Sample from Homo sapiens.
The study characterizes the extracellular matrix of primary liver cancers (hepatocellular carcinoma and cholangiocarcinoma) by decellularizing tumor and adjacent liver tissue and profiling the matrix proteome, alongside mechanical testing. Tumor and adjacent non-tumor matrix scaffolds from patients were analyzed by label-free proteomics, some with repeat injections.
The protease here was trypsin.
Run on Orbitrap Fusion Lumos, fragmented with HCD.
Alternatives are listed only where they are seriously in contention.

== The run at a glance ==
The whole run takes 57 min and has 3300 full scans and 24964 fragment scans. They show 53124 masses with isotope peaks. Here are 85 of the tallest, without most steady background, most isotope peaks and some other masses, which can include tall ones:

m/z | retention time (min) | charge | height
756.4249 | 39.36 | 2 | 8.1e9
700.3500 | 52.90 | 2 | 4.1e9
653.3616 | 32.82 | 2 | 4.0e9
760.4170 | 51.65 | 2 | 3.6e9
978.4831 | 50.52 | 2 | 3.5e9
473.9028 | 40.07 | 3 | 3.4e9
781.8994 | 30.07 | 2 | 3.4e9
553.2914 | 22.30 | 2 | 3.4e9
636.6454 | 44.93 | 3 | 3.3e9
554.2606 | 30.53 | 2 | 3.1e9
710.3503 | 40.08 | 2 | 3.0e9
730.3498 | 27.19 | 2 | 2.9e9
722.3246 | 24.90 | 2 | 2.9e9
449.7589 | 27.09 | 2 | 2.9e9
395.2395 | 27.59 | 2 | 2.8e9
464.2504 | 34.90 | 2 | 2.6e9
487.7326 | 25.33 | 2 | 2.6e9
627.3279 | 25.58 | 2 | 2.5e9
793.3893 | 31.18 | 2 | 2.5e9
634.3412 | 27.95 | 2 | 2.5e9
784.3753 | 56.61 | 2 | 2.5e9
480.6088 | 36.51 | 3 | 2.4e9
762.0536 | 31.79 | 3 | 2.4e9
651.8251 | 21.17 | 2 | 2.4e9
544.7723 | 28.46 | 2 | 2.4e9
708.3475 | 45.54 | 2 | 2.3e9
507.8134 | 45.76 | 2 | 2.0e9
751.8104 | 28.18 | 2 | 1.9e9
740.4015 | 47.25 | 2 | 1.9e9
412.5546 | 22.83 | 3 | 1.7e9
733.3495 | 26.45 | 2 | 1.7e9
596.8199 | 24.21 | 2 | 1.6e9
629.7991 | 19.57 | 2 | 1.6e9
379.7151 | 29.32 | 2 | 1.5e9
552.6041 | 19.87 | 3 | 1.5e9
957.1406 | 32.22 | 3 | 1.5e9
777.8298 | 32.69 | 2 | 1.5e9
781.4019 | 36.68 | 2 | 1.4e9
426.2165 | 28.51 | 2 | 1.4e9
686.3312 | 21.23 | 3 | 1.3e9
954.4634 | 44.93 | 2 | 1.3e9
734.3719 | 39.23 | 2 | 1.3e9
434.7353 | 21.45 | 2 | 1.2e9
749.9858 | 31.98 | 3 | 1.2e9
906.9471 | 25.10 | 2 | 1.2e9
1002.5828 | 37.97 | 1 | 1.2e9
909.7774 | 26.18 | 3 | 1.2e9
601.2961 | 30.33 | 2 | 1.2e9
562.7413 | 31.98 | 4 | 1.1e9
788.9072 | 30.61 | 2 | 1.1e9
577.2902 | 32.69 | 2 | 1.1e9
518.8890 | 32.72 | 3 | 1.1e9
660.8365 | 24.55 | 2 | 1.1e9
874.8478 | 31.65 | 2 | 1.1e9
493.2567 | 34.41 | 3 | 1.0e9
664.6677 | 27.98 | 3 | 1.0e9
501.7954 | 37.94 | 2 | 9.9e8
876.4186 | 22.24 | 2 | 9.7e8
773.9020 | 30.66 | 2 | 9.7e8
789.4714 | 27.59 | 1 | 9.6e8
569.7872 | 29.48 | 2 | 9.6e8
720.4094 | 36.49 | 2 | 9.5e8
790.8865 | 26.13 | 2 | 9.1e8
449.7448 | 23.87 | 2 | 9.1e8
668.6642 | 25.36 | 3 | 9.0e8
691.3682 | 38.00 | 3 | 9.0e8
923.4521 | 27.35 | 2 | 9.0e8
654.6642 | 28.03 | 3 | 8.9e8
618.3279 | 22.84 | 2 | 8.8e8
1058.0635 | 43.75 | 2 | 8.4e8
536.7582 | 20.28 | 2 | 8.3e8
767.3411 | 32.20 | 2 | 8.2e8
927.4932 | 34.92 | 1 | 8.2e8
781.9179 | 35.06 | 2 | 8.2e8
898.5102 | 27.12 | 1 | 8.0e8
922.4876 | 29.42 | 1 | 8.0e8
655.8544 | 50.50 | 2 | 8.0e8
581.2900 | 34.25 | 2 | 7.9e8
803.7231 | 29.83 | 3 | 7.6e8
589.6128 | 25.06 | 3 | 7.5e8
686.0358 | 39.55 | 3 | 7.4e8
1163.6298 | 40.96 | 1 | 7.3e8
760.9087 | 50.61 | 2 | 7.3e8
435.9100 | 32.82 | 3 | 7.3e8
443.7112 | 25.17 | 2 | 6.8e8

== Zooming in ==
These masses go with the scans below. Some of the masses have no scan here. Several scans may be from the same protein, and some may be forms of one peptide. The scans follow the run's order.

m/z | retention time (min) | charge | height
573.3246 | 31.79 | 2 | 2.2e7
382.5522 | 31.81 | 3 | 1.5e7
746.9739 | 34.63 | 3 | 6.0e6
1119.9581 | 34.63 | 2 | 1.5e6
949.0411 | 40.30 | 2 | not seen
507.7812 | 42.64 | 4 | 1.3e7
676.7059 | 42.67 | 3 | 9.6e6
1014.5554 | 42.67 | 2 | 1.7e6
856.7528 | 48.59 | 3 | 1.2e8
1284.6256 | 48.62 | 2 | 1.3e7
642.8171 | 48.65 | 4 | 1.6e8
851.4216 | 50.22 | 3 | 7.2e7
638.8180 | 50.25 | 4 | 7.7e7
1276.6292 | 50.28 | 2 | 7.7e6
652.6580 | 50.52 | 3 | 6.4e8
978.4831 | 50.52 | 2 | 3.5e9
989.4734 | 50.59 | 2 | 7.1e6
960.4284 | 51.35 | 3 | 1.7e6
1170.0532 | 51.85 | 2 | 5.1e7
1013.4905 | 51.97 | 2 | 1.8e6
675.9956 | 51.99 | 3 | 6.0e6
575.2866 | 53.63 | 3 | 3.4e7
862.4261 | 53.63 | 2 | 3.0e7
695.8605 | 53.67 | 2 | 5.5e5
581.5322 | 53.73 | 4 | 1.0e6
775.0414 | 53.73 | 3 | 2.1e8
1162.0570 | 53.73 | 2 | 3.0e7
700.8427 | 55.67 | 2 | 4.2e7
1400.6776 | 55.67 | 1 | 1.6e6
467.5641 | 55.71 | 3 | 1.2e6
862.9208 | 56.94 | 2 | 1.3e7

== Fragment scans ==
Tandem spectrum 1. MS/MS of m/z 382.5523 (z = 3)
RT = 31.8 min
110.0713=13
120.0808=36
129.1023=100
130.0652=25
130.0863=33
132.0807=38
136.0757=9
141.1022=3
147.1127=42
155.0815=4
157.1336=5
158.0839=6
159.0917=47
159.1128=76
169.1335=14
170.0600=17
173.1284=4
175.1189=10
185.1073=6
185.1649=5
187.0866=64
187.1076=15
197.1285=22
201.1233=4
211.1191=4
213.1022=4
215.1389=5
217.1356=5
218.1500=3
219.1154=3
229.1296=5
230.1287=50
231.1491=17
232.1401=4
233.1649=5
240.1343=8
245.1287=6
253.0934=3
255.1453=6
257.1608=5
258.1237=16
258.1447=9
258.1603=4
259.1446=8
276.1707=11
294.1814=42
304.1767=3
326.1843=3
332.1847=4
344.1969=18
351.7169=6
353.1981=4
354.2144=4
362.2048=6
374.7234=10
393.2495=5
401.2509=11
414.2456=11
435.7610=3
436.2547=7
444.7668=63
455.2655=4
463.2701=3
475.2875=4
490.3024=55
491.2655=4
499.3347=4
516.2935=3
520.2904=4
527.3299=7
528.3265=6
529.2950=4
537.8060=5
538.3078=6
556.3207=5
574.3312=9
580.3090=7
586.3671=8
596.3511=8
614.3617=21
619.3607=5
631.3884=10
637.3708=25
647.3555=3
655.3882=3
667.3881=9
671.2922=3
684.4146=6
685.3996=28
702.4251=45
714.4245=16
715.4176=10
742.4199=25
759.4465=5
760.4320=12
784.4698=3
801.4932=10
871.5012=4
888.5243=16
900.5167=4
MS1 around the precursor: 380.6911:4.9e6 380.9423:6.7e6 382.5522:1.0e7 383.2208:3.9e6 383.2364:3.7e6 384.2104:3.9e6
Annotated peaks:
ion	m/z
y1-18	129.1023
y8^2	444.7668
a2	230.1287
imm. W	159.0917
y6	702.4251
y1	147.1127
y1-17	130.0863
y6-17	685.3996
y5-17	614.3617
y3-18	344.1969
y8	888.5243
b2	258.1237
y7^2	401.2509
int SVAR	414.2456
y7	801.4932
y5	631.3884
y2-17	258.1447
y8-17^2	436.2547
y6^2	351.7169
y6-18	684.4146
y3	362.2048
y9^2 13C	538.3078
y2-18	257.1608
y9^2	537.8060
y9-17^2	529.2950
b9-18^2	491.2655
y8-17	871.5012
y4	475.2875
y7-17	784.4698
y8-18^2	435.7610
Top hit: AWSVARLSQK (confidence 99%)

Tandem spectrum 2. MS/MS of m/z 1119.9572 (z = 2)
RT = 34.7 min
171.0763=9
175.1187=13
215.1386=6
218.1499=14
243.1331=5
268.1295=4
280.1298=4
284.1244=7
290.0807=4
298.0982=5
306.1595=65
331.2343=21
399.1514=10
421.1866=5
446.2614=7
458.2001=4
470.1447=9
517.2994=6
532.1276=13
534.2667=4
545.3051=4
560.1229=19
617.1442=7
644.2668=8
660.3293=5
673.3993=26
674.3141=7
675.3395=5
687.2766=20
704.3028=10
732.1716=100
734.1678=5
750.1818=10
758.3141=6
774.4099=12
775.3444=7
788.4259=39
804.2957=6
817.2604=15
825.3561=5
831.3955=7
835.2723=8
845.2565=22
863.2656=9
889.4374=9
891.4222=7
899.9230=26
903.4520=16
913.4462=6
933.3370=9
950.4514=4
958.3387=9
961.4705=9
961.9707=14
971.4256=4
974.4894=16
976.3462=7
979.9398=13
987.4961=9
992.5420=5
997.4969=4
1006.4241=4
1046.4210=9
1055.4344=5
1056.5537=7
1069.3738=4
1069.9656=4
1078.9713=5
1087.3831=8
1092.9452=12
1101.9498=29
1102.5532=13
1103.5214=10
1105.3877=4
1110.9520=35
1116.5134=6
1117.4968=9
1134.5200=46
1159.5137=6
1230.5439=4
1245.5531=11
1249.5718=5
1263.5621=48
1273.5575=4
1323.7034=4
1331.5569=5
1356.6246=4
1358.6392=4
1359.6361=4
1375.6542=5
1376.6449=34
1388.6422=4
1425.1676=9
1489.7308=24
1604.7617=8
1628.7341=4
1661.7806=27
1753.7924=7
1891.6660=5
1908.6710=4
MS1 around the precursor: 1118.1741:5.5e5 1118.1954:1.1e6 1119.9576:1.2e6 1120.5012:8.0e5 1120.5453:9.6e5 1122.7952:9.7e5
Annotated peaks:
ion	m/z
b6-18	732.1716
y11	1263.5621
y10	1134.5200
y7	788.4259
p-18^2	1110.9520
y12	1376.6449
y15	1661.7806
y6	673.3993
y16^2	899.9230
y13	1489.7308
b7-18	845.2565
y3	331.2343
b4-18	560.1229
y9	974.4894
y8	903.4520
y2	218.1499
y11-18	1245.5531
b6	750.1818
b8-18	958.3387
b7	863.2656
y18-18^2	1046.4210
y10-17	1117.4968
b9-18	1087.3831
a7	835.2723
y14	1604.7617
b8	976.3462
b5-18	617.1442
y4	446.2614
y15^2	831.3955
y5	517.2994
y10-18	1116.5134
int LE-28	215.1386
int LE	243.1331
y18^2	1055.4344
b16-17	1891.6660
int ADDR	458.2001
b9	1105.3877
y12-18 13C	1359.6361
b16	1908.6710
y12-18	1358.6392
b2	290.0807
Top hit: EC[Carbamidomethyl]C[Trioxidation]HGDLLEC[Carbamidomethyl]ADDRADLAK (confidence 90%)

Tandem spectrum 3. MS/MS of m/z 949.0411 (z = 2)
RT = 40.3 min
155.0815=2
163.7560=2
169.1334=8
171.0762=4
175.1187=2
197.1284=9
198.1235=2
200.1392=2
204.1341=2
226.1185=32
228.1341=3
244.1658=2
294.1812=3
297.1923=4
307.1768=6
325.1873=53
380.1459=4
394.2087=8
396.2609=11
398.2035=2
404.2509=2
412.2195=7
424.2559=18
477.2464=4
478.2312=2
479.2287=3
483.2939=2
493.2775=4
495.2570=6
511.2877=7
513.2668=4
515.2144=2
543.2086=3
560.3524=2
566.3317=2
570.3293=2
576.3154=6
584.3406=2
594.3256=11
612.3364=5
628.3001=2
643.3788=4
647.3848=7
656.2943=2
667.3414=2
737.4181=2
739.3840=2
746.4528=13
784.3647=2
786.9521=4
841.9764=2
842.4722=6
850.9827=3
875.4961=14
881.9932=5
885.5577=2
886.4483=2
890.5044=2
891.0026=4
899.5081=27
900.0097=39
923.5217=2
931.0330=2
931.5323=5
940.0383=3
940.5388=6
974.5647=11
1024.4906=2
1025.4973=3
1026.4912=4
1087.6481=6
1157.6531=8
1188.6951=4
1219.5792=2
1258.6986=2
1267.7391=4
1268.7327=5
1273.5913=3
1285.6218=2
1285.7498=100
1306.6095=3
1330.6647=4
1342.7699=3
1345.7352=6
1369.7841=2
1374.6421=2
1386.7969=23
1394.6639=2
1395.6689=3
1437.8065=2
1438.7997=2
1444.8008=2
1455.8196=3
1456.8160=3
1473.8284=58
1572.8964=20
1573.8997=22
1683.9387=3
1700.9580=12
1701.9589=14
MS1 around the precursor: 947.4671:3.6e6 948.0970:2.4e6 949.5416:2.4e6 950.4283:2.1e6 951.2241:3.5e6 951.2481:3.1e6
Annotated peaks:
ion	m/z
y12	1285.7498
y14	1473.8284
b3	325.1873
y17^2 13C	900.0097
int PQ	226.1185
y17^2	899.5081
y13	1386.7969
y15 13C	1573.8997
y15	1572.8964
b4	424.2559
y8	875.4961
y16 13C	1701.9589
y7	746.4528
y16	1700.9580
b6-18	594.3256
a4	396.2609
y9	974.5647
b2	197.1284
a2	169.1334
int PQVS	412.2195
y6	647.3848
b5	511.2877
y16-17^2	842.4722
y10	1087.6481
b3-18	307.1768
b6	612.3364
y12-17	1268.7327
y11	1188.6951
y12^2	643.3788
b5-18	493.2775
y17-17^2	891.0026
y12-18	1267.7391
int PQVST	513.2668
y15^2	786.9521
a3	297.1923
y14-18 13C	1456.8160
int QV	228.1341
y16-17	1683.9387
y14-18	1455.8196
y16^2	850.9827
p-18^2	940.0383
int QV-28	200.1392
y17-18^2	890.5044
b9	923.5217
y5	560.3524
y2	204.1341
int PQ-28	198.1235
a6	584.3406
y16-18^2	841.9764
y4	404.2509
a5	483.2939
y14^2	737.4181
Top hit: VPQVSTPTLVEVSRSLGK (confidence 99%)

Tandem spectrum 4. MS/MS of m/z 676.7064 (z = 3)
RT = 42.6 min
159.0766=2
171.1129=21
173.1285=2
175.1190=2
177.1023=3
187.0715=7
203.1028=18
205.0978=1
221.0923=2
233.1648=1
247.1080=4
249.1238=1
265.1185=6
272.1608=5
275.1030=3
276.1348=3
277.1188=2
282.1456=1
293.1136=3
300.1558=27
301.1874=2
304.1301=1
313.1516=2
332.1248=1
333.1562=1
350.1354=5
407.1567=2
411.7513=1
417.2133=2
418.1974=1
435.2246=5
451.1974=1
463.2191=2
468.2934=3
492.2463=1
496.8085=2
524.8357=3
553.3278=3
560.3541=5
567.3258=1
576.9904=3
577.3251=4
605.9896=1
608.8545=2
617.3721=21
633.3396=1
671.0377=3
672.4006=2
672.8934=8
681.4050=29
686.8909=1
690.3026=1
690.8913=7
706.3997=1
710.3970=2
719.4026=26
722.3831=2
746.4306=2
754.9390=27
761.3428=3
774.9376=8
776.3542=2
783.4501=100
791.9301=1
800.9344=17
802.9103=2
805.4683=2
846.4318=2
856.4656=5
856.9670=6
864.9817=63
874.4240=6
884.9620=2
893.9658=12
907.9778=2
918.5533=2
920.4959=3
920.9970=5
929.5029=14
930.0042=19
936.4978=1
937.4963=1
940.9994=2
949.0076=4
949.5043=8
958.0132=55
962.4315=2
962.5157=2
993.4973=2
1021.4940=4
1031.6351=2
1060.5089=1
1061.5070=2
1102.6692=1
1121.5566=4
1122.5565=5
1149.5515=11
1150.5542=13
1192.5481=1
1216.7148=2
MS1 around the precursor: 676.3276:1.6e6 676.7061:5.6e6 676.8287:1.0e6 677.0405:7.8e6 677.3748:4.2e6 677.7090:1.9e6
Annotated peaks:
ion	m/z
y13^2	783.4501
y14^2	864.9817
y16^2	958.0132
y11^2	681.4050
y12^2	754.9390
b3	300.1558
b2	171.1129
y10^2	617.3721
y15^2 13C	930.0042
y15^2	929.5029
y16-17^2	949.5043
y13-17^2	774.9376
y11-17^2	672.8934
int GE	187.0715
int YT	265.1185
y14-17^2 13C	856.9670
y14-17^2	856.4656
int GEY	350.1354
y15-17^2	920.9970
y9^2	560.3541
a4	435.2246
a3	272.1608
int RYTR	577.3251
int YT-18	247.1080
y16-18^2	949.0076
int FQ	276.1348
y7^2	468.2934
p-17^3	671.0377
y8^2	524.8357
int GF-28	177.1023
int EY	293.1136
y15-18^2	920.4959
y14^3	576.9904
int EY-18	275.1030
b9-18	962.4315
b4	463.2191
y6-17	805.4683
int YG	221.0923
y7-17	918.5533
y8-17	1031.6351
y12-17^2	746.4306
y10-17	1216.7148
int GE-28	159.0766
int GEYG	407.1567
y11-18^2	672.4006
int GEY-18	332.1248
y9-17	1102.6692
y5-17	706.3997
y4	567.3258
y6^2	411.7513
int GF	205.0978
int GFQ	333.1562
b3-18	282.1456
Top hit: LGEYGFQNALIVRYTRK (confidence 99%)

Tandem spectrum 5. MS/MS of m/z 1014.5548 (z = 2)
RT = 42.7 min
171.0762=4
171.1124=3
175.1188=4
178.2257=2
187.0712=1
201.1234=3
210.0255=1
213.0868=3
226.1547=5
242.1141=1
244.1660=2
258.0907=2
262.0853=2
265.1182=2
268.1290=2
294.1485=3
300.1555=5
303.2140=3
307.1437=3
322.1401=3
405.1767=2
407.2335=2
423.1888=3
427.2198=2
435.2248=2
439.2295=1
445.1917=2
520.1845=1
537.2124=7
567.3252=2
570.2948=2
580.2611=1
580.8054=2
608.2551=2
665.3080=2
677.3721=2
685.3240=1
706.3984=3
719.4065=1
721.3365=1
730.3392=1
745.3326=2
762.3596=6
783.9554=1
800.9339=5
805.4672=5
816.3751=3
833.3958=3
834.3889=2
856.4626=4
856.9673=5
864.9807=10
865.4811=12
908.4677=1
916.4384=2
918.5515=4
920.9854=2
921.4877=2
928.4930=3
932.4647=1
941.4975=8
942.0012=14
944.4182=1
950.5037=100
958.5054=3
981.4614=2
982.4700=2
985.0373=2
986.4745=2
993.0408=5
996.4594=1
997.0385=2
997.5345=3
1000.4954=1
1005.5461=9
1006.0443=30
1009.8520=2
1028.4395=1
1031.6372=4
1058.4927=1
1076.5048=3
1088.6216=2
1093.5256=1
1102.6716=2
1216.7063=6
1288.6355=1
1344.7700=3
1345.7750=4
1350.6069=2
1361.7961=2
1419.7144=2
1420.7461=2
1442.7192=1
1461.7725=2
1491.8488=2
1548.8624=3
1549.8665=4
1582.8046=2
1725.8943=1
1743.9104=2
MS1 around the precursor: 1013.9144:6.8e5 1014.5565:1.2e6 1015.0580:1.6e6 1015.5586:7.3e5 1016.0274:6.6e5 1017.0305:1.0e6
The same neutral mass as scan 4, in a different charge state and at about the same time. Shared peaks include that scan's b2, b3, y4 and y14^2.
Annotated peaks:
ion	m/z
p-17^2	1006.0443
b16^2 13C	942.0012
y14^2 13C	865.4811
y14^2	864.9807
p-18^2	1005.5461
b16^2	941.4975
y10-17	1216.7063
y6-17	805.4672
y14-17^2 13C	856.9673
b3	300.1555
y7-17	918.5515
y11-17 13C	1345.7750
y14-17^2	856.4626
y8-17	1031.6372
y13-17 13C	1549.8665
b2	171.1124
y5-17	706.3984
b10-17	1076.5048
y13-17	1548.8624
y11-17	1344.7700
y2	303.2140
b13	1461.7725
y4	567.3252
y9-17	1102.6716
y15-17^2 13C	921.4877
y15-17^2	920.9854
y11	1361.7961
y12-17	1491.8488
b15	1725.8943
b10	1093.5256
Top hit: LGEYGFQNALIVRYTRK (confidence 90%)

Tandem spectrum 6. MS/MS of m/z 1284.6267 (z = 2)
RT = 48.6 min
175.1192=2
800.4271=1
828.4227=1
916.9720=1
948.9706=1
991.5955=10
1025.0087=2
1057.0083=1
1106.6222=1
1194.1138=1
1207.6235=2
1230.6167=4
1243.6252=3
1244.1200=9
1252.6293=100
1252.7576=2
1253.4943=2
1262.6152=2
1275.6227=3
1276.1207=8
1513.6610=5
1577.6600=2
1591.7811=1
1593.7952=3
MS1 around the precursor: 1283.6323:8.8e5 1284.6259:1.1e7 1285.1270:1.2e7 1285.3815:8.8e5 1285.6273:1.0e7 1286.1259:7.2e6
Annotated peaks:
ion	m/z
p-64^2	1252.6293
y8	991.5955
p-17^2	1276.1207
b13-64	1513.6610
p-18^2	1275.6227
y13	1593.7952
b13	1577.6600
y1	175.1192
y17-64^2	1025.0087
y9	1106.6222
y15-64^2	916.9720
b7	828.4227
a7	800.4271
y15^2	948.9706
y17^2	1057.0083
Top hit: TKPESERM[Oxidation]PC[Carbamidomethyl]TEDYLSLILNR (confidence 85%) / TKPESERMP[Oxidation]C[Carbamidomethyl]TEDYLSLILNR (confidence 5%)
These differ only in where the modification sits.

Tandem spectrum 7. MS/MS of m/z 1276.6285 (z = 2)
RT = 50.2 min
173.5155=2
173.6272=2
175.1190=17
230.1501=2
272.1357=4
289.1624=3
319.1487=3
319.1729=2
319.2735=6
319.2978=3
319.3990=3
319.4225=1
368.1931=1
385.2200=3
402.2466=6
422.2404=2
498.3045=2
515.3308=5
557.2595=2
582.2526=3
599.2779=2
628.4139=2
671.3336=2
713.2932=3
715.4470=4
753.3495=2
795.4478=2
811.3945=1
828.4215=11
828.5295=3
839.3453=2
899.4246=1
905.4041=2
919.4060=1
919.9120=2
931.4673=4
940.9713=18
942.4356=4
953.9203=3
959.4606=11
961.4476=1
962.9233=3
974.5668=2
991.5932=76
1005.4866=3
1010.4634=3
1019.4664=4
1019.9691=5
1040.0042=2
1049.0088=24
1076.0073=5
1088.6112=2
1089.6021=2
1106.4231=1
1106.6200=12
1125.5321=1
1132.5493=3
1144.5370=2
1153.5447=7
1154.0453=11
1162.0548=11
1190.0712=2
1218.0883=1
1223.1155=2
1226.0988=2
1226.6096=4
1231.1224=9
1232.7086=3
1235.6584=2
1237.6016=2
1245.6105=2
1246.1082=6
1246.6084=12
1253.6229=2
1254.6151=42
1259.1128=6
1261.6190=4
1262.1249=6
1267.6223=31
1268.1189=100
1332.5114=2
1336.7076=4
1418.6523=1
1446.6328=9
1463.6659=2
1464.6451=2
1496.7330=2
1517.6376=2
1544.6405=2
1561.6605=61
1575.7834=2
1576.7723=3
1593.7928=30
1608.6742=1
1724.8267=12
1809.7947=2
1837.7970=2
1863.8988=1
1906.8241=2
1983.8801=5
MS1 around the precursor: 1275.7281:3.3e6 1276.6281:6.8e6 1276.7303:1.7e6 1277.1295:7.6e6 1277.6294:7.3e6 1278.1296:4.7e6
Compared with scan 6, this peptide measures about 16.00 Da lighter. The peaks in common include scan 6's b7, y1, y8, y9 and y13. Shifted by that mass, divided by the ion's charge: scan 6's b13 to 1561.6605, y15^2 to 940.9713, y17^2 to 1049.0088.
Annotated peaks:
ion	m/z
p-17^2	1268.1189
y8	991.5932
b13	1561.6605
p-18^2	1267.6223
y13	1593.7928
y17^2	1049.0088
y15^2	940.9713
y1	175.1190
y9	1106.6200
y14	1724.8267
y19^2	1162.0548
b7	828.4215
b8	959.4606
y19-17^2 13C	1154.0453
b12	1446.6328
y19-17^2	1153.5447
y3	402.2466
b17^2 13C	1019.9691
y4	515.3308
b18^2	1076.0073
y2-17	272.1357
y6	715.4470
a8	931.4673
y20^2 13C	1226.6096
b8-17	942.4356
y11	1336.7076
b17^2	1019.4664
y3-17	385.2200
y2	289.1624
b16^2	962.9233
b17-18^2	1010.4634
b19^2	1132.5493
y7	828.5295
b16-18^2	953.9203
y16^2	1005.4866
y13-17	1576.7723
b15	1837.7970
y5	628.4139
y20^2	1226.0988
y10	1235.6584
b13-17	1544.6405
y4-17	498.3045
b15^2 13C	919.9120
y8-17	974.5668
y9-17	1089.6021
b2	230.1501
y13-18	1575.7834
b16-18	1906.8241
y9-18	1088.6112
int PESER	599.2779
y17-18^2	1040.0042
y12	1496.7330
b7-17	811.3945
b15^2	919.4060
y15-17	1863.8988
Top hit: TKPESERMPC[Carbamidomethyl]TEDYLSLILNR (confidence 99%)

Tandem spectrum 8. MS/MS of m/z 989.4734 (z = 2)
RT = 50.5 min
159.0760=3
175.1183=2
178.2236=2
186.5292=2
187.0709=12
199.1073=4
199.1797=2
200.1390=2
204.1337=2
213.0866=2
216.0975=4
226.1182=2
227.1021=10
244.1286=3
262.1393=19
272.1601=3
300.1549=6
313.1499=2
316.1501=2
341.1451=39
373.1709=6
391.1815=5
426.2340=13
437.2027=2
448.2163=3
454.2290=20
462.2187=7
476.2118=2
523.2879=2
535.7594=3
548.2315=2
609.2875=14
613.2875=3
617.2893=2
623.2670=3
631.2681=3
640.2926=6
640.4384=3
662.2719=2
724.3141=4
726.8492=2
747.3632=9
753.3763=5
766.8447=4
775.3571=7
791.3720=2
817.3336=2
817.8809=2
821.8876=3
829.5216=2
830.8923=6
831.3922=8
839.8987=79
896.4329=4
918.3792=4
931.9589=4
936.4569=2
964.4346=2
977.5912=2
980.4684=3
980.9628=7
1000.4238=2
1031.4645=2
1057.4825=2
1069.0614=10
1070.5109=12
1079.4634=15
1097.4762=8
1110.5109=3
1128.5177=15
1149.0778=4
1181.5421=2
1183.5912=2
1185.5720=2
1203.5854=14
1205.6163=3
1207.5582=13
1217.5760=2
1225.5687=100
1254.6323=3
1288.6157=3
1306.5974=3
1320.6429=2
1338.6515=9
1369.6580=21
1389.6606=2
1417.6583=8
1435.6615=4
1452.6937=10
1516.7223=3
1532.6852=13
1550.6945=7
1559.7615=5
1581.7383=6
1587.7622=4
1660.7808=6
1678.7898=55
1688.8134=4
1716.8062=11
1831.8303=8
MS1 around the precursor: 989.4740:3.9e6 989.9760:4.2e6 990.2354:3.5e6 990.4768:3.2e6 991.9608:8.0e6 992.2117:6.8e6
Annotated peaks: nothing assigned
Top hit: unknown

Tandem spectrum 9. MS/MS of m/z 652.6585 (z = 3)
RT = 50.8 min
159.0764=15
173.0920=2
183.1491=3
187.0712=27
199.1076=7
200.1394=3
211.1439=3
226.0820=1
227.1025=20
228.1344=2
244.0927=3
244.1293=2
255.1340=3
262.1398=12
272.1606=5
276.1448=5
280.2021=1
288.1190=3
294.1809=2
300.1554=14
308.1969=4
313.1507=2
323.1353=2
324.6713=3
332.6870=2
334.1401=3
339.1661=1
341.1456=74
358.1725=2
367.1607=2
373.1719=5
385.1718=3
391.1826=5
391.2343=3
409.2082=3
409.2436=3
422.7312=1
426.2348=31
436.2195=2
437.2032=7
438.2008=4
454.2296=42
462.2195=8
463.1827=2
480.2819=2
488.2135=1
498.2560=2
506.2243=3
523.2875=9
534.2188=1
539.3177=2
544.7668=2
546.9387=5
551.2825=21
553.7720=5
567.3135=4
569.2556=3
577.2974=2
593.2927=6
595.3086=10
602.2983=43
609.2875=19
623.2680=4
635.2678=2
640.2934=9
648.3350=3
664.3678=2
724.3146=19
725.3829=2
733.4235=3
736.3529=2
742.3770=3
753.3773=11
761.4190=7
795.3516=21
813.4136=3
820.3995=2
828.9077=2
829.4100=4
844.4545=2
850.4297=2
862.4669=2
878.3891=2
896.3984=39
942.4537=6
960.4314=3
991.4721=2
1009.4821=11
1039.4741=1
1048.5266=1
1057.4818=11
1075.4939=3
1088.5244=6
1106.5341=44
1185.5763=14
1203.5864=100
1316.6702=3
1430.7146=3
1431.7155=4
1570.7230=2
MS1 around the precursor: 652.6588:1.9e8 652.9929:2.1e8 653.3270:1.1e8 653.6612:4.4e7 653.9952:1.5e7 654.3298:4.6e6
Annotated peaks:
ion	m/z
y11	1203.5864
int PEN	341.1456
y10	1106.5341
y11^2	602.2983
int IPEN	454.2296
y8	896.3984
b2	187.0712
int PENLP	551.2825
y7	795.3516
int PE	227.1025
y5	609.2875
y6	724.3146
a2	159.0764
y11-18	1185.5763
b3	300.1554
y2	262.1398
b7	753.3773
y9	1009.4821
int PPLTAD	595.3086
b6	640.2934
y4	462.2195
int PE-28	199.1076
y10-18	1088.5244
y11-18^2	593.2927
y10^2	553.7720
a3	272.1606
y3	391.1826
y3-18	373.1719
int LPP	308.1969
y15^2 13C	829.4100
b6-17	623.2680
y13 13C	1431.7155
y13	1430.7146
int IP-28	183.1491
int NL-28	200.1394
y12	1316.6702
int PPLT	409.2436
int TAD	288.1190
int IP	211.1439
int ADF	334.1401
int PENLPP	648.3350
int EN	244.0927
int PLTAD	498.2560
y10-18^2	544.7668
a7	725.3829
b7-17	736.3529
y15^2	828.9077
int DFAE	463.1827
y8-18	878.3891
int PPLTA	480.2819
y9-18	991.4721
b8	850.4297
int TA	173.0920
int PEN-18	323.1353
y2-18	244.1293
int NL	228.1344
y15-17^2	820.3995
int EN-18	226.0820
Top hit: DAIPENLPPLTADFAEDK (confidence 99%)

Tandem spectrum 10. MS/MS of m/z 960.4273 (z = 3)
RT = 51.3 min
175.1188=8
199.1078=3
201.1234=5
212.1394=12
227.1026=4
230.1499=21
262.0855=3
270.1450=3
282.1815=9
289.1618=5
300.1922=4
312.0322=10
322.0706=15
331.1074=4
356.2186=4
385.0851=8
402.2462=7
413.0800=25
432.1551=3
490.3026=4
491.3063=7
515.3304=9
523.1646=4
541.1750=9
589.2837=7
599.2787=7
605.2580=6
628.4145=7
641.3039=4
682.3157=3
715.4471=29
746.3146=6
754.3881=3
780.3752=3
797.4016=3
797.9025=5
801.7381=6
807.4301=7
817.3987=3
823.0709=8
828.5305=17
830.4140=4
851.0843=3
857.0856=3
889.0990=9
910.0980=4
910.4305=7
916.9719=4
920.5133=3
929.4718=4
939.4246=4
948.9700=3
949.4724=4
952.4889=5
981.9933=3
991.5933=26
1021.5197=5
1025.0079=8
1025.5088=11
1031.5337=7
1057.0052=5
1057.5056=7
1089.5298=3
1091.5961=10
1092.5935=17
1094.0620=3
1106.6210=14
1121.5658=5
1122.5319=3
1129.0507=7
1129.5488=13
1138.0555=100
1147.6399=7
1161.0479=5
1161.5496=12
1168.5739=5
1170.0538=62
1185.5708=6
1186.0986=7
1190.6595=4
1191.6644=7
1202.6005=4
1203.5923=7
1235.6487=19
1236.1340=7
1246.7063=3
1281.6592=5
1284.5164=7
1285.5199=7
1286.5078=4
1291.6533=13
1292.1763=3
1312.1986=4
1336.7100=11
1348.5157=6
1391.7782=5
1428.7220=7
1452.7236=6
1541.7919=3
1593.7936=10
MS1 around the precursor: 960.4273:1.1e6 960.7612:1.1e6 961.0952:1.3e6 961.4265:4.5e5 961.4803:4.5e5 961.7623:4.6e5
Against scan 6, the neutral mass is about 311.02 Da heavier. Shared peaks include that scan's y1, y8, y9, y13, y15^2 and y17^2.
Annotated peaks:
ion	m/z
y19-64^2	1138.0555
y19^2	1170.0538
y6	715.4471
y8	991.5933
b3	413.0800
y7	828.5305
y9	1106.6210
y19-17^2	1161.5496
y11	1336.7100
y17-64^2 13C	1025.5088
b2	312.0322
y13	1593.7936
b4	541.1750
y4	515.3304
y1	175.1188
a3	385.0851
y17-64^2	1025.0079
y20^3	823.0709
y3	402.2462
y17^2 13C	1057.5056
y5	628.4145
int PESER	599.2787
y22^3 13C	910.4305
int PESERM[Oxidation]	746.3146
y19-18^2	1161.0479
y17^2	1057.0052
y2	289.1618
y13^2 13C	797.9025
y15-64^2	916.9719
b4-18	523.1646
y15^2 13C	949.4724
y22^3	910.0980
y13^2	797.4016
y15^2	948.9700
b4-18^2	262.0855
Top hit: C[Trioxidation]C[Carbamidomethyl]TKPESERM[Oxidation]PC[Carbamidomethyl]TEDYLSLILNR (confidence 90%)

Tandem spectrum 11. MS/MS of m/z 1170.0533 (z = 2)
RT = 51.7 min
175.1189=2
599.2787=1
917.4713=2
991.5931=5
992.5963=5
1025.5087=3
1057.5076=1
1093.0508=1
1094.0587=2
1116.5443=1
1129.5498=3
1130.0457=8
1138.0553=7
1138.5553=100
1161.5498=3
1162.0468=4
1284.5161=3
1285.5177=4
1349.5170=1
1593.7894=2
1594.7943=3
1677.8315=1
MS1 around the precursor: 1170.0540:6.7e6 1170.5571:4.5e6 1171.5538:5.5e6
Relative to scan 6, the neutral mass is about 229.15 Da lighter. Shared peaks include scan 6's y1, y8 and y13. Moved by the same mass: that scan's b7 to 599.2787 (b5 here).
Annotated peaks:
ion	m/z
p-64^2	1138.0553
y8 13C	992.5963
y8	991.5931
p-17^2 13C	1162.0468
b11-64 13C	1285.5177
y13 13C	1594.7943
b11-64	1284.5161
p-17^2	1161.5498
y13	1593.7894
y1	175.1189
b5	599.2787
Top hit: PESERM[Oxidation]PC[Carbamidomethyl]TEDYLSLILNR (confidence 55%)

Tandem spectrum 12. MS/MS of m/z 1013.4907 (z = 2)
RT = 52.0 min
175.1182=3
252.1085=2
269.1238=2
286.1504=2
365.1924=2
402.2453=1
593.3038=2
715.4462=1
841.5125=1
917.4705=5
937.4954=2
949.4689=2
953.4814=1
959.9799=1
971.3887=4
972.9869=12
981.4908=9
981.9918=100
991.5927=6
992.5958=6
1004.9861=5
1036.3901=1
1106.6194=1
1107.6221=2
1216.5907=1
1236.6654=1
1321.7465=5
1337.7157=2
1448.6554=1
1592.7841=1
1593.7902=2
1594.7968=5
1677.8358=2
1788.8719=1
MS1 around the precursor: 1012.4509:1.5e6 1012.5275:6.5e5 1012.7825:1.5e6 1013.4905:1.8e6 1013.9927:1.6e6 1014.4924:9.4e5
Relative to scan 6, the neutral mass is about 542.27 Da lighter. Shared peaks include scan 6's y1, y8, y9 and y13. Shifted by that mass: scan 6's b7 to 286.1504 (b2 here).
Annotated peaks:
ion	m/z
p-64^2	981.4908
y8 13C	992.5958
y8	991.5927
b8-64	971.3887
y1	175.1182
y13	1593.7902
b2	286.1504
y9 13C	1107.6221
b2-17	269.1238
y9	1106.6194
y3	402.2453
y6	715.4462
Top hit: ERM[Oxidation]PC[Carbamidomethyl]TEDYLSLILNR (confidence 85%)

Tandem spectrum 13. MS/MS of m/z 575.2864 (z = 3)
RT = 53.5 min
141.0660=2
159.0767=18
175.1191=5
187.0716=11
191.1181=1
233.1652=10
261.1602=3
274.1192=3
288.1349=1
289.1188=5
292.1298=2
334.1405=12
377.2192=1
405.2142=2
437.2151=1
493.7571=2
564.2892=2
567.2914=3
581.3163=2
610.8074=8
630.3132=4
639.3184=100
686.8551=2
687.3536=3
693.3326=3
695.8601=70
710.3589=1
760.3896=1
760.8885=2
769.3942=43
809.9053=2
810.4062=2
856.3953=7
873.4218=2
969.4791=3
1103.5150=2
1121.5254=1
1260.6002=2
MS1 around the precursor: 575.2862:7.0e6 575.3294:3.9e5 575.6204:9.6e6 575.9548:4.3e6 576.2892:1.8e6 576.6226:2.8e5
Annotated peaks:
ion	m/z
y10^2	639.3184
y11^2	695.8601
y12^2	769.3942
a2	159.0767
b3	334.1405
b2	187.0716
int FL-28	233.1652
y9^2	610.8074
y6-17	856.3953
y1	175.1191
y10-18^2	630.3132
y8^2	567.2914
y5-17	693.3326
int GSF-18	274.1192
y7-17	969.4791
int FL	261.1602
y11-17^2	687.3536
y4	581.3163
y6	873.4218
y11-18^2	686.8551
y4-17	564.2892
y7^2	493.7571
y10-17	1260.6002
int GSF	292.1298
int FLGS	405.2142
y12-17^2	760.8885
y6^2	437.2151
y5	710.3589
y12-18^2	760.3896
Top hit: DAFLGSFLYEYSRR (confidence 99%)

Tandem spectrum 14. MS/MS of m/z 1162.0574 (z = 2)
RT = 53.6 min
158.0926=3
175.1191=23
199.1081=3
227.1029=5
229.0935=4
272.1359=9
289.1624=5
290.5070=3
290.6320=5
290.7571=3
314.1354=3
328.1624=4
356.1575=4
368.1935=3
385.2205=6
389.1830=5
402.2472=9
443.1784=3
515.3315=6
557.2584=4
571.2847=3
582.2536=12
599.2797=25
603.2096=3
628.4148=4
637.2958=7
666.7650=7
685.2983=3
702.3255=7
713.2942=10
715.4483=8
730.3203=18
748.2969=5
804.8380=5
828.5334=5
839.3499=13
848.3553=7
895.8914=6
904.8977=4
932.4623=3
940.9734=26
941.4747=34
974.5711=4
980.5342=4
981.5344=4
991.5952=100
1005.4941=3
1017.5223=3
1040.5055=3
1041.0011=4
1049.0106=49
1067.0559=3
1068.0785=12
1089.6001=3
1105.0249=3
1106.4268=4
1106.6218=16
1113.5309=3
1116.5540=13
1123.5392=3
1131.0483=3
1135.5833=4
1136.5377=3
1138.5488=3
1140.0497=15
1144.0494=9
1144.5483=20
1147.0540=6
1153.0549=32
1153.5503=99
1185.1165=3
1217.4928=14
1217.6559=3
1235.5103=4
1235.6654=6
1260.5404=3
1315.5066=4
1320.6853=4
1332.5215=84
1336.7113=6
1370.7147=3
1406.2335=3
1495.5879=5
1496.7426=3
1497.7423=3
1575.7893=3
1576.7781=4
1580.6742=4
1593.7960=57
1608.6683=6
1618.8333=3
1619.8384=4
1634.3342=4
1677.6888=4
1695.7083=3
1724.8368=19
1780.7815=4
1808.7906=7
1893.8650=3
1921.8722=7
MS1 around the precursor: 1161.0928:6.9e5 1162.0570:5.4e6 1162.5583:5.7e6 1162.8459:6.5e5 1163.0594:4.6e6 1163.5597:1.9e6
Against scan 7, this peptide measures about 229.14 Da lighter. Shared peaks include that scan's y10, y11, y12, y13, y14, y15^2, y16^2 and y17^2. Moved by the same mass: scan 7's b7 to 599.2797 (b5 here), b8 to 730.3203 (b6 here), b12 to 1217.4928 (b10 here), b13 to 1332.5215 (b11 here), b15 to 1608.6683 (b13 here).
Annotated peaks:
ion	m/z
y8	991.5952
p-17^2	1153.5503
b11	1332.5215
y13	1593.7960
y17^2	1049.0106
y15^2 13C	941.4747
p-18^2	1153.0549
y15^2	940.9734
b5	599.2797
y1	175.1191
y14	1724.8368
b6	730.3203
y9	1106.6218
b10	1217.4928
b14-18^2	839.3499
b5-17	582.2536
b6-17	713.2942
y3	402.2472
y2-17	272.1359
y6	715.4483
a6	702.3255
b16	1921.8722
b11^2	666.7650
b15	1808.7906
b14^2	848.3553
y4	515.3315
y3-17	385.2205
b13	1608.6683
y11	1336.7113
b15-18^2	895.8914
y10	1235.6654
b12^2	748.2969
b2	227.1029
b12	1495.5879
b13^2	804.8380
y2	289.1624
y7	828.5334
y5	628.4148
b15^2	904.8977
b11-17	1315.5066
y17-17^2 13C	1041.0011
y13-17	1576.7781
b14-18	1677.6888
a13	1580.6742
y8-17	974.5711
a15	1780.7815
b14	1695.7083
b3	314.1354
y10-18	1217.6559
a2	199.1081
y16^2	1005.4941
y18-17^2	1105.0249
y9-17	1089.6001
y18^2	1113.5309
a16	1893.8650
y13-18	1575.7893
y15-17^2	932.4623
a5	571.2847
y12 13C	1497.7423
int PC[Carbamidomethyl]TED	603.2096
y1-17	158.0926
b4	443.1784
y12	1496.7426
y17-17^2	1040.5055
Top hit: PESERMPC[Carbamidomethyl]TEDYLSLILNR (confidence 99%)

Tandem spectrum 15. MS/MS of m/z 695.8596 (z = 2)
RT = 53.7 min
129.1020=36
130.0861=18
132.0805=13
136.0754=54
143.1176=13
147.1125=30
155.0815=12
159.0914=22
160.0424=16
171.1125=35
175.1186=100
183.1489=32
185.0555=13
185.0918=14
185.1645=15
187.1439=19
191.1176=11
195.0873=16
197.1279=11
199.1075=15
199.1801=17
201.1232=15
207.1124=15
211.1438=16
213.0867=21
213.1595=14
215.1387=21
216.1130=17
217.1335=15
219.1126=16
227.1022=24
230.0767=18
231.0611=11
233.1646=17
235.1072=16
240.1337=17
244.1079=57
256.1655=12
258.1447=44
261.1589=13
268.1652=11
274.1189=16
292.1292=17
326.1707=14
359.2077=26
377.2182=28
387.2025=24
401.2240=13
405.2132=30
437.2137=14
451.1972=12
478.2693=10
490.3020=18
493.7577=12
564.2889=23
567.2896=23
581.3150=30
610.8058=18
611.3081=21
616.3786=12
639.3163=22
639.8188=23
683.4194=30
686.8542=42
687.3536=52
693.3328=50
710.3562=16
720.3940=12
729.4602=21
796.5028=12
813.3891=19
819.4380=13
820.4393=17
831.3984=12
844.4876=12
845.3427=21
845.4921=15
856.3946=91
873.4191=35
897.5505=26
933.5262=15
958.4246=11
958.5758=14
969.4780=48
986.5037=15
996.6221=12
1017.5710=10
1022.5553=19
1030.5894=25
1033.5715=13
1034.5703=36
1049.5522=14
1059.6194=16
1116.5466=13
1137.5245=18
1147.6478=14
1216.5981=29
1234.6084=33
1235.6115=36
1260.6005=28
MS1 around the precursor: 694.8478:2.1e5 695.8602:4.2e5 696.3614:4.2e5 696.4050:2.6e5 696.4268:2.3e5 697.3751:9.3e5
Against scan 13, the neutral mass is about 333.13 Da lighter. The two peak together, so the shorter may have broken off the longer in the ion source. Shared peaks include that scan's y4, y5, y6, y6^2, y7^2, y8^2, y9^2 and y10^2.
Annotated peaks:
ion	m/z
y1	175.1186
y6-17	856.3946
imm. Y	136.0754
p-18^2 13C	687.3536
y5-17	693.3328
y7-17	969.4780
b3	258.1447
p-18^2	686.8542
y6	873.4191
b2	171.1125
b4	405.2132
y4	581.3150
b10	1216.5981
a4	377.2182
y10-17	1260.6005
b4-18	387.2025
y8^2	567.2896
y4-17	564.2889
y10^2 13C	639.8188
y10^2	639.3163
y9^2 13C	611.3081
y9^2	610.8058
b3-18	240.1337
int GSF	292.1292
int FL-28	233.1646
y5	710.3562
int SF	235.1072
int GSF-18	274.1189
y7	986.5037
int SF-28	207.1124
y6^2	437.2137
y3-17	401.2240
y8-17	1116.5466
int FL	261.1589
a2	143.1176
y7^2	493.7577
Top hit: LGSFLYEYSRR (confidence 99%)

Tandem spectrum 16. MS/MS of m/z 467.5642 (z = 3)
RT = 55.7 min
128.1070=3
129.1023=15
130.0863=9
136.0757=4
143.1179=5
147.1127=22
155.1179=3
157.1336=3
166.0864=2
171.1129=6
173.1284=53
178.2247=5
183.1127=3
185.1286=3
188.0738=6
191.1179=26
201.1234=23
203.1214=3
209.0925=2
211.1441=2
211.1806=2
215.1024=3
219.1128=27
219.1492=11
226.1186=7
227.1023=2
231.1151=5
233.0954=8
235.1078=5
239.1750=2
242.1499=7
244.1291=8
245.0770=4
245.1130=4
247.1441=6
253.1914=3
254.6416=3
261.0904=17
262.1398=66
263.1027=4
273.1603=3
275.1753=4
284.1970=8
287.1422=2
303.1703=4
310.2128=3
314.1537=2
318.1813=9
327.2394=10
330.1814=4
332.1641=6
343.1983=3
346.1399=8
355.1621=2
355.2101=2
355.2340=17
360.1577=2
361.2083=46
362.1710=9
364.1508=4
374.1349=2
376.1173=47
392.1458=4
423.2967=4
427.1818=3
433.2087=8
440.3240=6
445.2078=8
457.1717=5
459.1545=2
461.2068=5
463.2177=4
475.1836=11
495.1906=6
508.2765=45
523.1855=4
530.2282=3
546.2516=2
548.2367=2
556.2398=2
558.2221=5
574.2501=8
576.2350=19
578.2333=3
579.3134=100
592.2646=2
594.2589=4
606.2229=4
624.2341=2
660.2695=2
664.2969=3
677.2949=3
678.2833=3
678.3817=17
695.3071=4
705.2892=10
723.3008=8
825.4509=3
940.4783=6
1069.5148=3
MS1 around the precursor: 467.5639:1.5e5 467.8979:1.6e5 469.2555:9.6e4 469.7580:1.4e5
Annotated peaks:
ion	m/z
y5	579.3134
y2	262.1398
a2	173.1284
int MEN[Deamidated]	376.1173
y3	361.2083
y4	508.2765
int AF	219.1128
int AF-28	191.1179
b2	201.1234
y1	147.1127
b5	576.2350
y6	678.3817
int ME	261.0904
y1-18	129.1023
int FV-28	219.1492
int VMEN[Deamidated]	475.1836
b6-18	705.2892
int N[Deamidated]FV	362.1710
y1-17	130.0863
int FVA	318.1813
b6	723.3008
int ME-28	233.0954
a4	433.2087
y2-18	244.1291
b3	332.1641
y8	940.4783
int VA	171.1129
int FV	247.1441
int VA-28	143.1179
b5-18	558.2221
int N[Deamidated]F-28	235.1078
b4	461.2068
int VM	231.1151
int EN[Deamidated]F	392.1458
y2-17	245.1130
int N[Deamidated]F	263.1027
int EN[Deamidated]	245.0770
int MEN[Deamidated]F	523.1855
a6	695.3071
int VM-28	203.1214
y3-18	343.1983
y4^2	254.6416
y9	1069.5148
y7	825.4509
int VD	215.1024
b2-18	183.1127
b3-18	314.1537
int VME	360.1577
int EN[Deamidated]F-18	374.1349
y10-17^2	592.2646
a5	548.2367
Top hit: TVMEN[Deamidated]FVAFVDK (confidence 99%)

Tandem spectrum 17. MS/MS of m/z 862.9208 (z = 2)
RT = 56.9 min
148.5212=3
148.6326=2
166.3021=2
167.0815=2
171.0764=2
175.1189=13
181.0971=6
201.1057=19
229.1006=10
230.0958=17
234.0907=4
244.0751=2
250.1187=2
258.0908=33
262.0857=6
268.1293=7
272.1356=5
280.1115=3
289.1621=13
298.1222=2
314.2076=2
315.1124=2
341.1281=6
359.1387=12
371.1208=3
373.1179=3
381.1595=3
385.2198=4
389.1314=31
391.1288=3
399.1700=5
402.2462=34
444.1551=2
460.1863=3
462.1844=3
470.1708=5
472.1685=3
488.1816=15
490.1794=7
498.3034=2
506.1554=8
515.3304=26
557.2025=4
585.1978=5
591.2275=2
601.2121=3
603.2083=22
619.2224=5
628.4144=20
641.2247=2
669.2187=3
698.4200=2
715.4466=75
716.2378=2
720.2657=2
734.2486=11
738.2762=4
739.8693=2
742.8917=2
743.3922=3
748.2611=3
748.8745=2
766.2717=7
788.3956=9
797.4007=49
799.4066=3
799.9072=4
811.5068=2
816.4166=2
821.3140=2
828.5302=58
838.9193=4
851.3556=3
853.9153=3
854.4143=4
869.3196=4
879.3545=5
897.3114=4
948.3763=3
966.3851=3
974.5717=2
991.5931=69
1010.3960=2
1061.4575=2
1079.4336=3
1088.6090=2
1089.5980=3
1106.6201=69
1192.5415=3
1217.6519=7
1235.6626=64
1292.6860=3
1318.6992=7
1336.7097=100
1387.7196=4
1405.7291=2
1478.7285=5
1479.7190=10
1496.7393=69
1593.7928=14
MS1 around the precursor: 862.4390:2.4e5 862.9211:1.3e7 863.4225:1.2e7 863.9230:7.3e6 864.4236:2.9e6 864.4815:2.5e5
Compared with scan 14, the neutral mass is about 598.27 Da lighter. The peaks in common include that scan's y6, y7, y8, y9, y10, y11, y12 and y13. Moved by the same mass: that scan's b10 to 619.2224 (b5 here), b11 to 734.2486 (b6 here), b12 to 897.3114 (b7 here), b13 to 1010.3960 (b8 here).
Annotated peaks:
ion	m/z
y11	1336.7097
y6	715.4466
y9	1106.6201
y12	1496.7393
y8	991.5931
y10	1235.6626
y7	828.5302
y13^2	797.4007
y3	402.2462
int PC[Carbamidomethyl]	258.0908
b3	389.1314
y4	515.3304
int PC[Carbamidomethyl]TED	603.2083
y5	628.4144
a2	201.1057
int PC[Carbamidomethyl]-28	230.0958
int PC[Carbamidomethyl]TE	488.1816
y13	1593.7928
y2	289.1621
y1	175.1189
int PC[Carbamidomethyl]T	359.1387
b6	734.2486
y12-17	1479.7190
b2	229.1006
y13-18^2	788.3956
int C[Carbamidomethyl]TED	506.1554
int PC[Carbamidomethyl]TEDY	766.2717
y11-18	1318.6992
b4	490.1794
y10-18	1217.6519
int PC[Carbamidomethyl]T-18	341.1281
int C[Carbamidomethyl]T	262.0857
y2-17	272.1356
b5	619.2224
y12-18	1478.7285
y3-17	385.2198
int C[Carbamidomethyl]T-28	234.0907
p-17^2	854.4143
a7	869.3196
b7	897.3114
int C[Carbamidomethyl]TE-18	373.1179
p-18^2	853.9153
b5-18	601.2121
int C[Carbamidomethyl]TE	391.1288
y9-17	1089.5980
a4	462.1844
b3-18	371.1208
b4-18	472.1685
b8	1010.3960
y9-18	1088.6090
a5	591.2275
y12-18^2	739.8693
int C[Carbamidomethyl]T-18	244.0751
y12^2	748.8745
b6-18	716.2378
y6-17	698.4200
y8-17	974.5717
int LSL	314.2076
y4-17	498.3034
y7-17	811.5068
Top hit: MPC[Carbamidomethyl]TEDYLSLILNR (confidence 99%)

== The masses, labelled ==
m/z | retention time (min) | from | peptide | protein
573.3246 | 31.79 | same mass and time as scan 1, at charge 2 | AWSVARLSQK | ALB of Bos taurus, a contaminant
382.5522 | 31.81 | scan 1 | AWSVARLSQK | ALB of Bos taurus, a contaminant
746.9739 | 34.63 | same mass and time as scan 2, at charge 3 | EC[Carbamidomethyl]C[Trioxidation]HGDLLEC[Carbamidomethyl]ADDRADLAK | ALB of Bos taurus, a contaminant
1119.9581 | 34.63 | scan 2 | EC[Carbamidomethyl]C[Trioxidation]HGDLLEC[Carbamidomethyl]ADDRADLAK | ALB of Bos taurus, a contaminant
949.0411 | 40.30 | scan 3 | VPQVSTPTLVEVSRSLGK | ALB of Bos taurus, a contaminant
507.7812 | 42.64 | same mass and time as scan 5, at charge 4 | LGEYGFQNALIVRYTRK | ALB of Bos taurus, a contaminant
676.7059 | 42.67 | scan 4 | LGEYGFQNALIVRYTRK | ALB of Bos taurus, a contaminant
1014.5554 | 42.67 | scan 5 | LGEYGFQNALIVRYTRK | ALB of Bos taurus, a contaminant
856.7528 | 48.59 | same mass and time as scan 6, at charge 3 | TKPESERM[Oxidation]PC[Carbamidomethyl]TEDYLSLILNR (site uncertain) | ALB of Bos taurus, a contaminant
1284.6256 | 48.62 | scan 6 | TKPESERM[Oxidation]PC[Carbamidomethyl]TEDYLSLILNR (site uncertain) | ALB of Bos taurus, a contaminant
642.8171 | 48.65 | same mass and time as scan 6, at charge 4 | TKPESERM[Oxidation]PC[Carbamidomethyl]TEDYLSLILNR (site uncertain) | ALB of Bos taurus, a contaminant
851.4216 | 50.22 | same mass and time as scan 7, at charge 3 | TKPESERMPC[Carbamidomethyl]TEDYLSLILNR | ALB of Bos taurus, a contaminant
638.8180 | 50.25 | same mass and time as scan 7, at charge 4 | TKPESERMPC[Carbamidomethyl]TEDYLSLILNR | ALB of Bos taurus, a contaminant
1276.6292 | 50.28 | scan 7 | TKPESERMPC[Carbamidomethyl]TEDYLSLILNR | ALB of Bos taurus, a contaminant
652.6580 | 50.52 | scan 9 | DAIPENLPPLTADFAEDK | ALB of Bos taurus, a contaminant
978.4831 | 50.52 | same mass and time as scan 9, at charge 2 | DAIPENLPPLTADFAEDK | ALB of Bos taurus, a contaminant
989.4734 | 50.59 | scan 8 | no label | -
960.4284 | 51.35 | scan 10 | C[Trioxidation]C[Carbamidomethyl]TKPESERM[Oxidation]PC[Carbamidomethyl]TEDYLSLILNR | ALB of Bos taurus, a contaminant
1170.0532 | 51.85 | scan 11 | PESERM[Oxidation]PC[Carbamidomethyl]TEDYLSLILNR (uncertain) | ALB of Bos taurus, a contaminant, if the peptide is right
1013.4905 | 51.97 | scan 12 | ERM[Oxidation]PC[Carbamidomethyl]TEDYLSLILNR | ALB of Bos taurus, a contaminant
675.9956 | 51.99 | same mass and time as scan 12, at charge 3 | ERM[Oxidation]PC[Carbamidomethyl]TEDYLSLILNR | ALB of Bos taurus, a contaminant
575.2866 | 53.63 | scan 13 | DAFLGSFLYEYSRR | ALB of Bos taurus, a contaminant
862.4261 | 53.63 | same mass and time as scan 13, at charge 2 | DAFLGSFLYEYSRR | ALB of Bos taurus, a contaminant
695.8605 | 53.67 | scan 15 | LGSFLYEYSRR | ALB of Bos taurus, a contaminant
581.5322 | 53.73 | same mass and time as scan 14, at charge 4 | PESERMPC[Carbamidomethyl]TEDYLSLILNR | ALB of Bos taurus, a contaminant
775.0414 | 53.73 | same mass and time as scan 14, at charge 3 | PESERMPC[Carbamidomethyl]TEDYLSLILNR | ALB of Bos taurus, a contaminant
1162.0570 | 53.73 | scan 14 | PESERMPC[Carbamidomethyl]TEDYLSLILNR | ALB of Bos taurus, a contaminant
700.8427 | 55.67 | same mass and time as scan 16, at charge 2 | TVMEN[Deamidated]FVAFVDK | ALB of Bos taurus, a contaminant
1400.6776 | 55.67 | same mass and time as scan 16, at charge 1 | TVMEN[Deamidated]FVAFVDK | ALB of Bos taurus, a contaminant
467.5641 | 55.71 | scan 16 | TVMEN[Deamidated]FVAFVDK | ALB of Bos taurus, a contaminant
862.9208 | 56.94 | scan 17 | MPC[Carbamidomethyl]TEDYLSLILNR | ALB of Bos taurus, a contaminant

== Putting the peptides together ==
- Scans 1, 2, 3, 4, 5, 6, 7, 9, 10, 12, 13, 14, 15, 16 and 17: 13 peptides of Albumin (ALB, P02769, Bos taurus), a common contaminant. These scans cover residues 236-245, 267-285, 319-336, 347-360, 421-455, 460-482 and 569-580 of its 607 residues. Scan 11 may belong here too.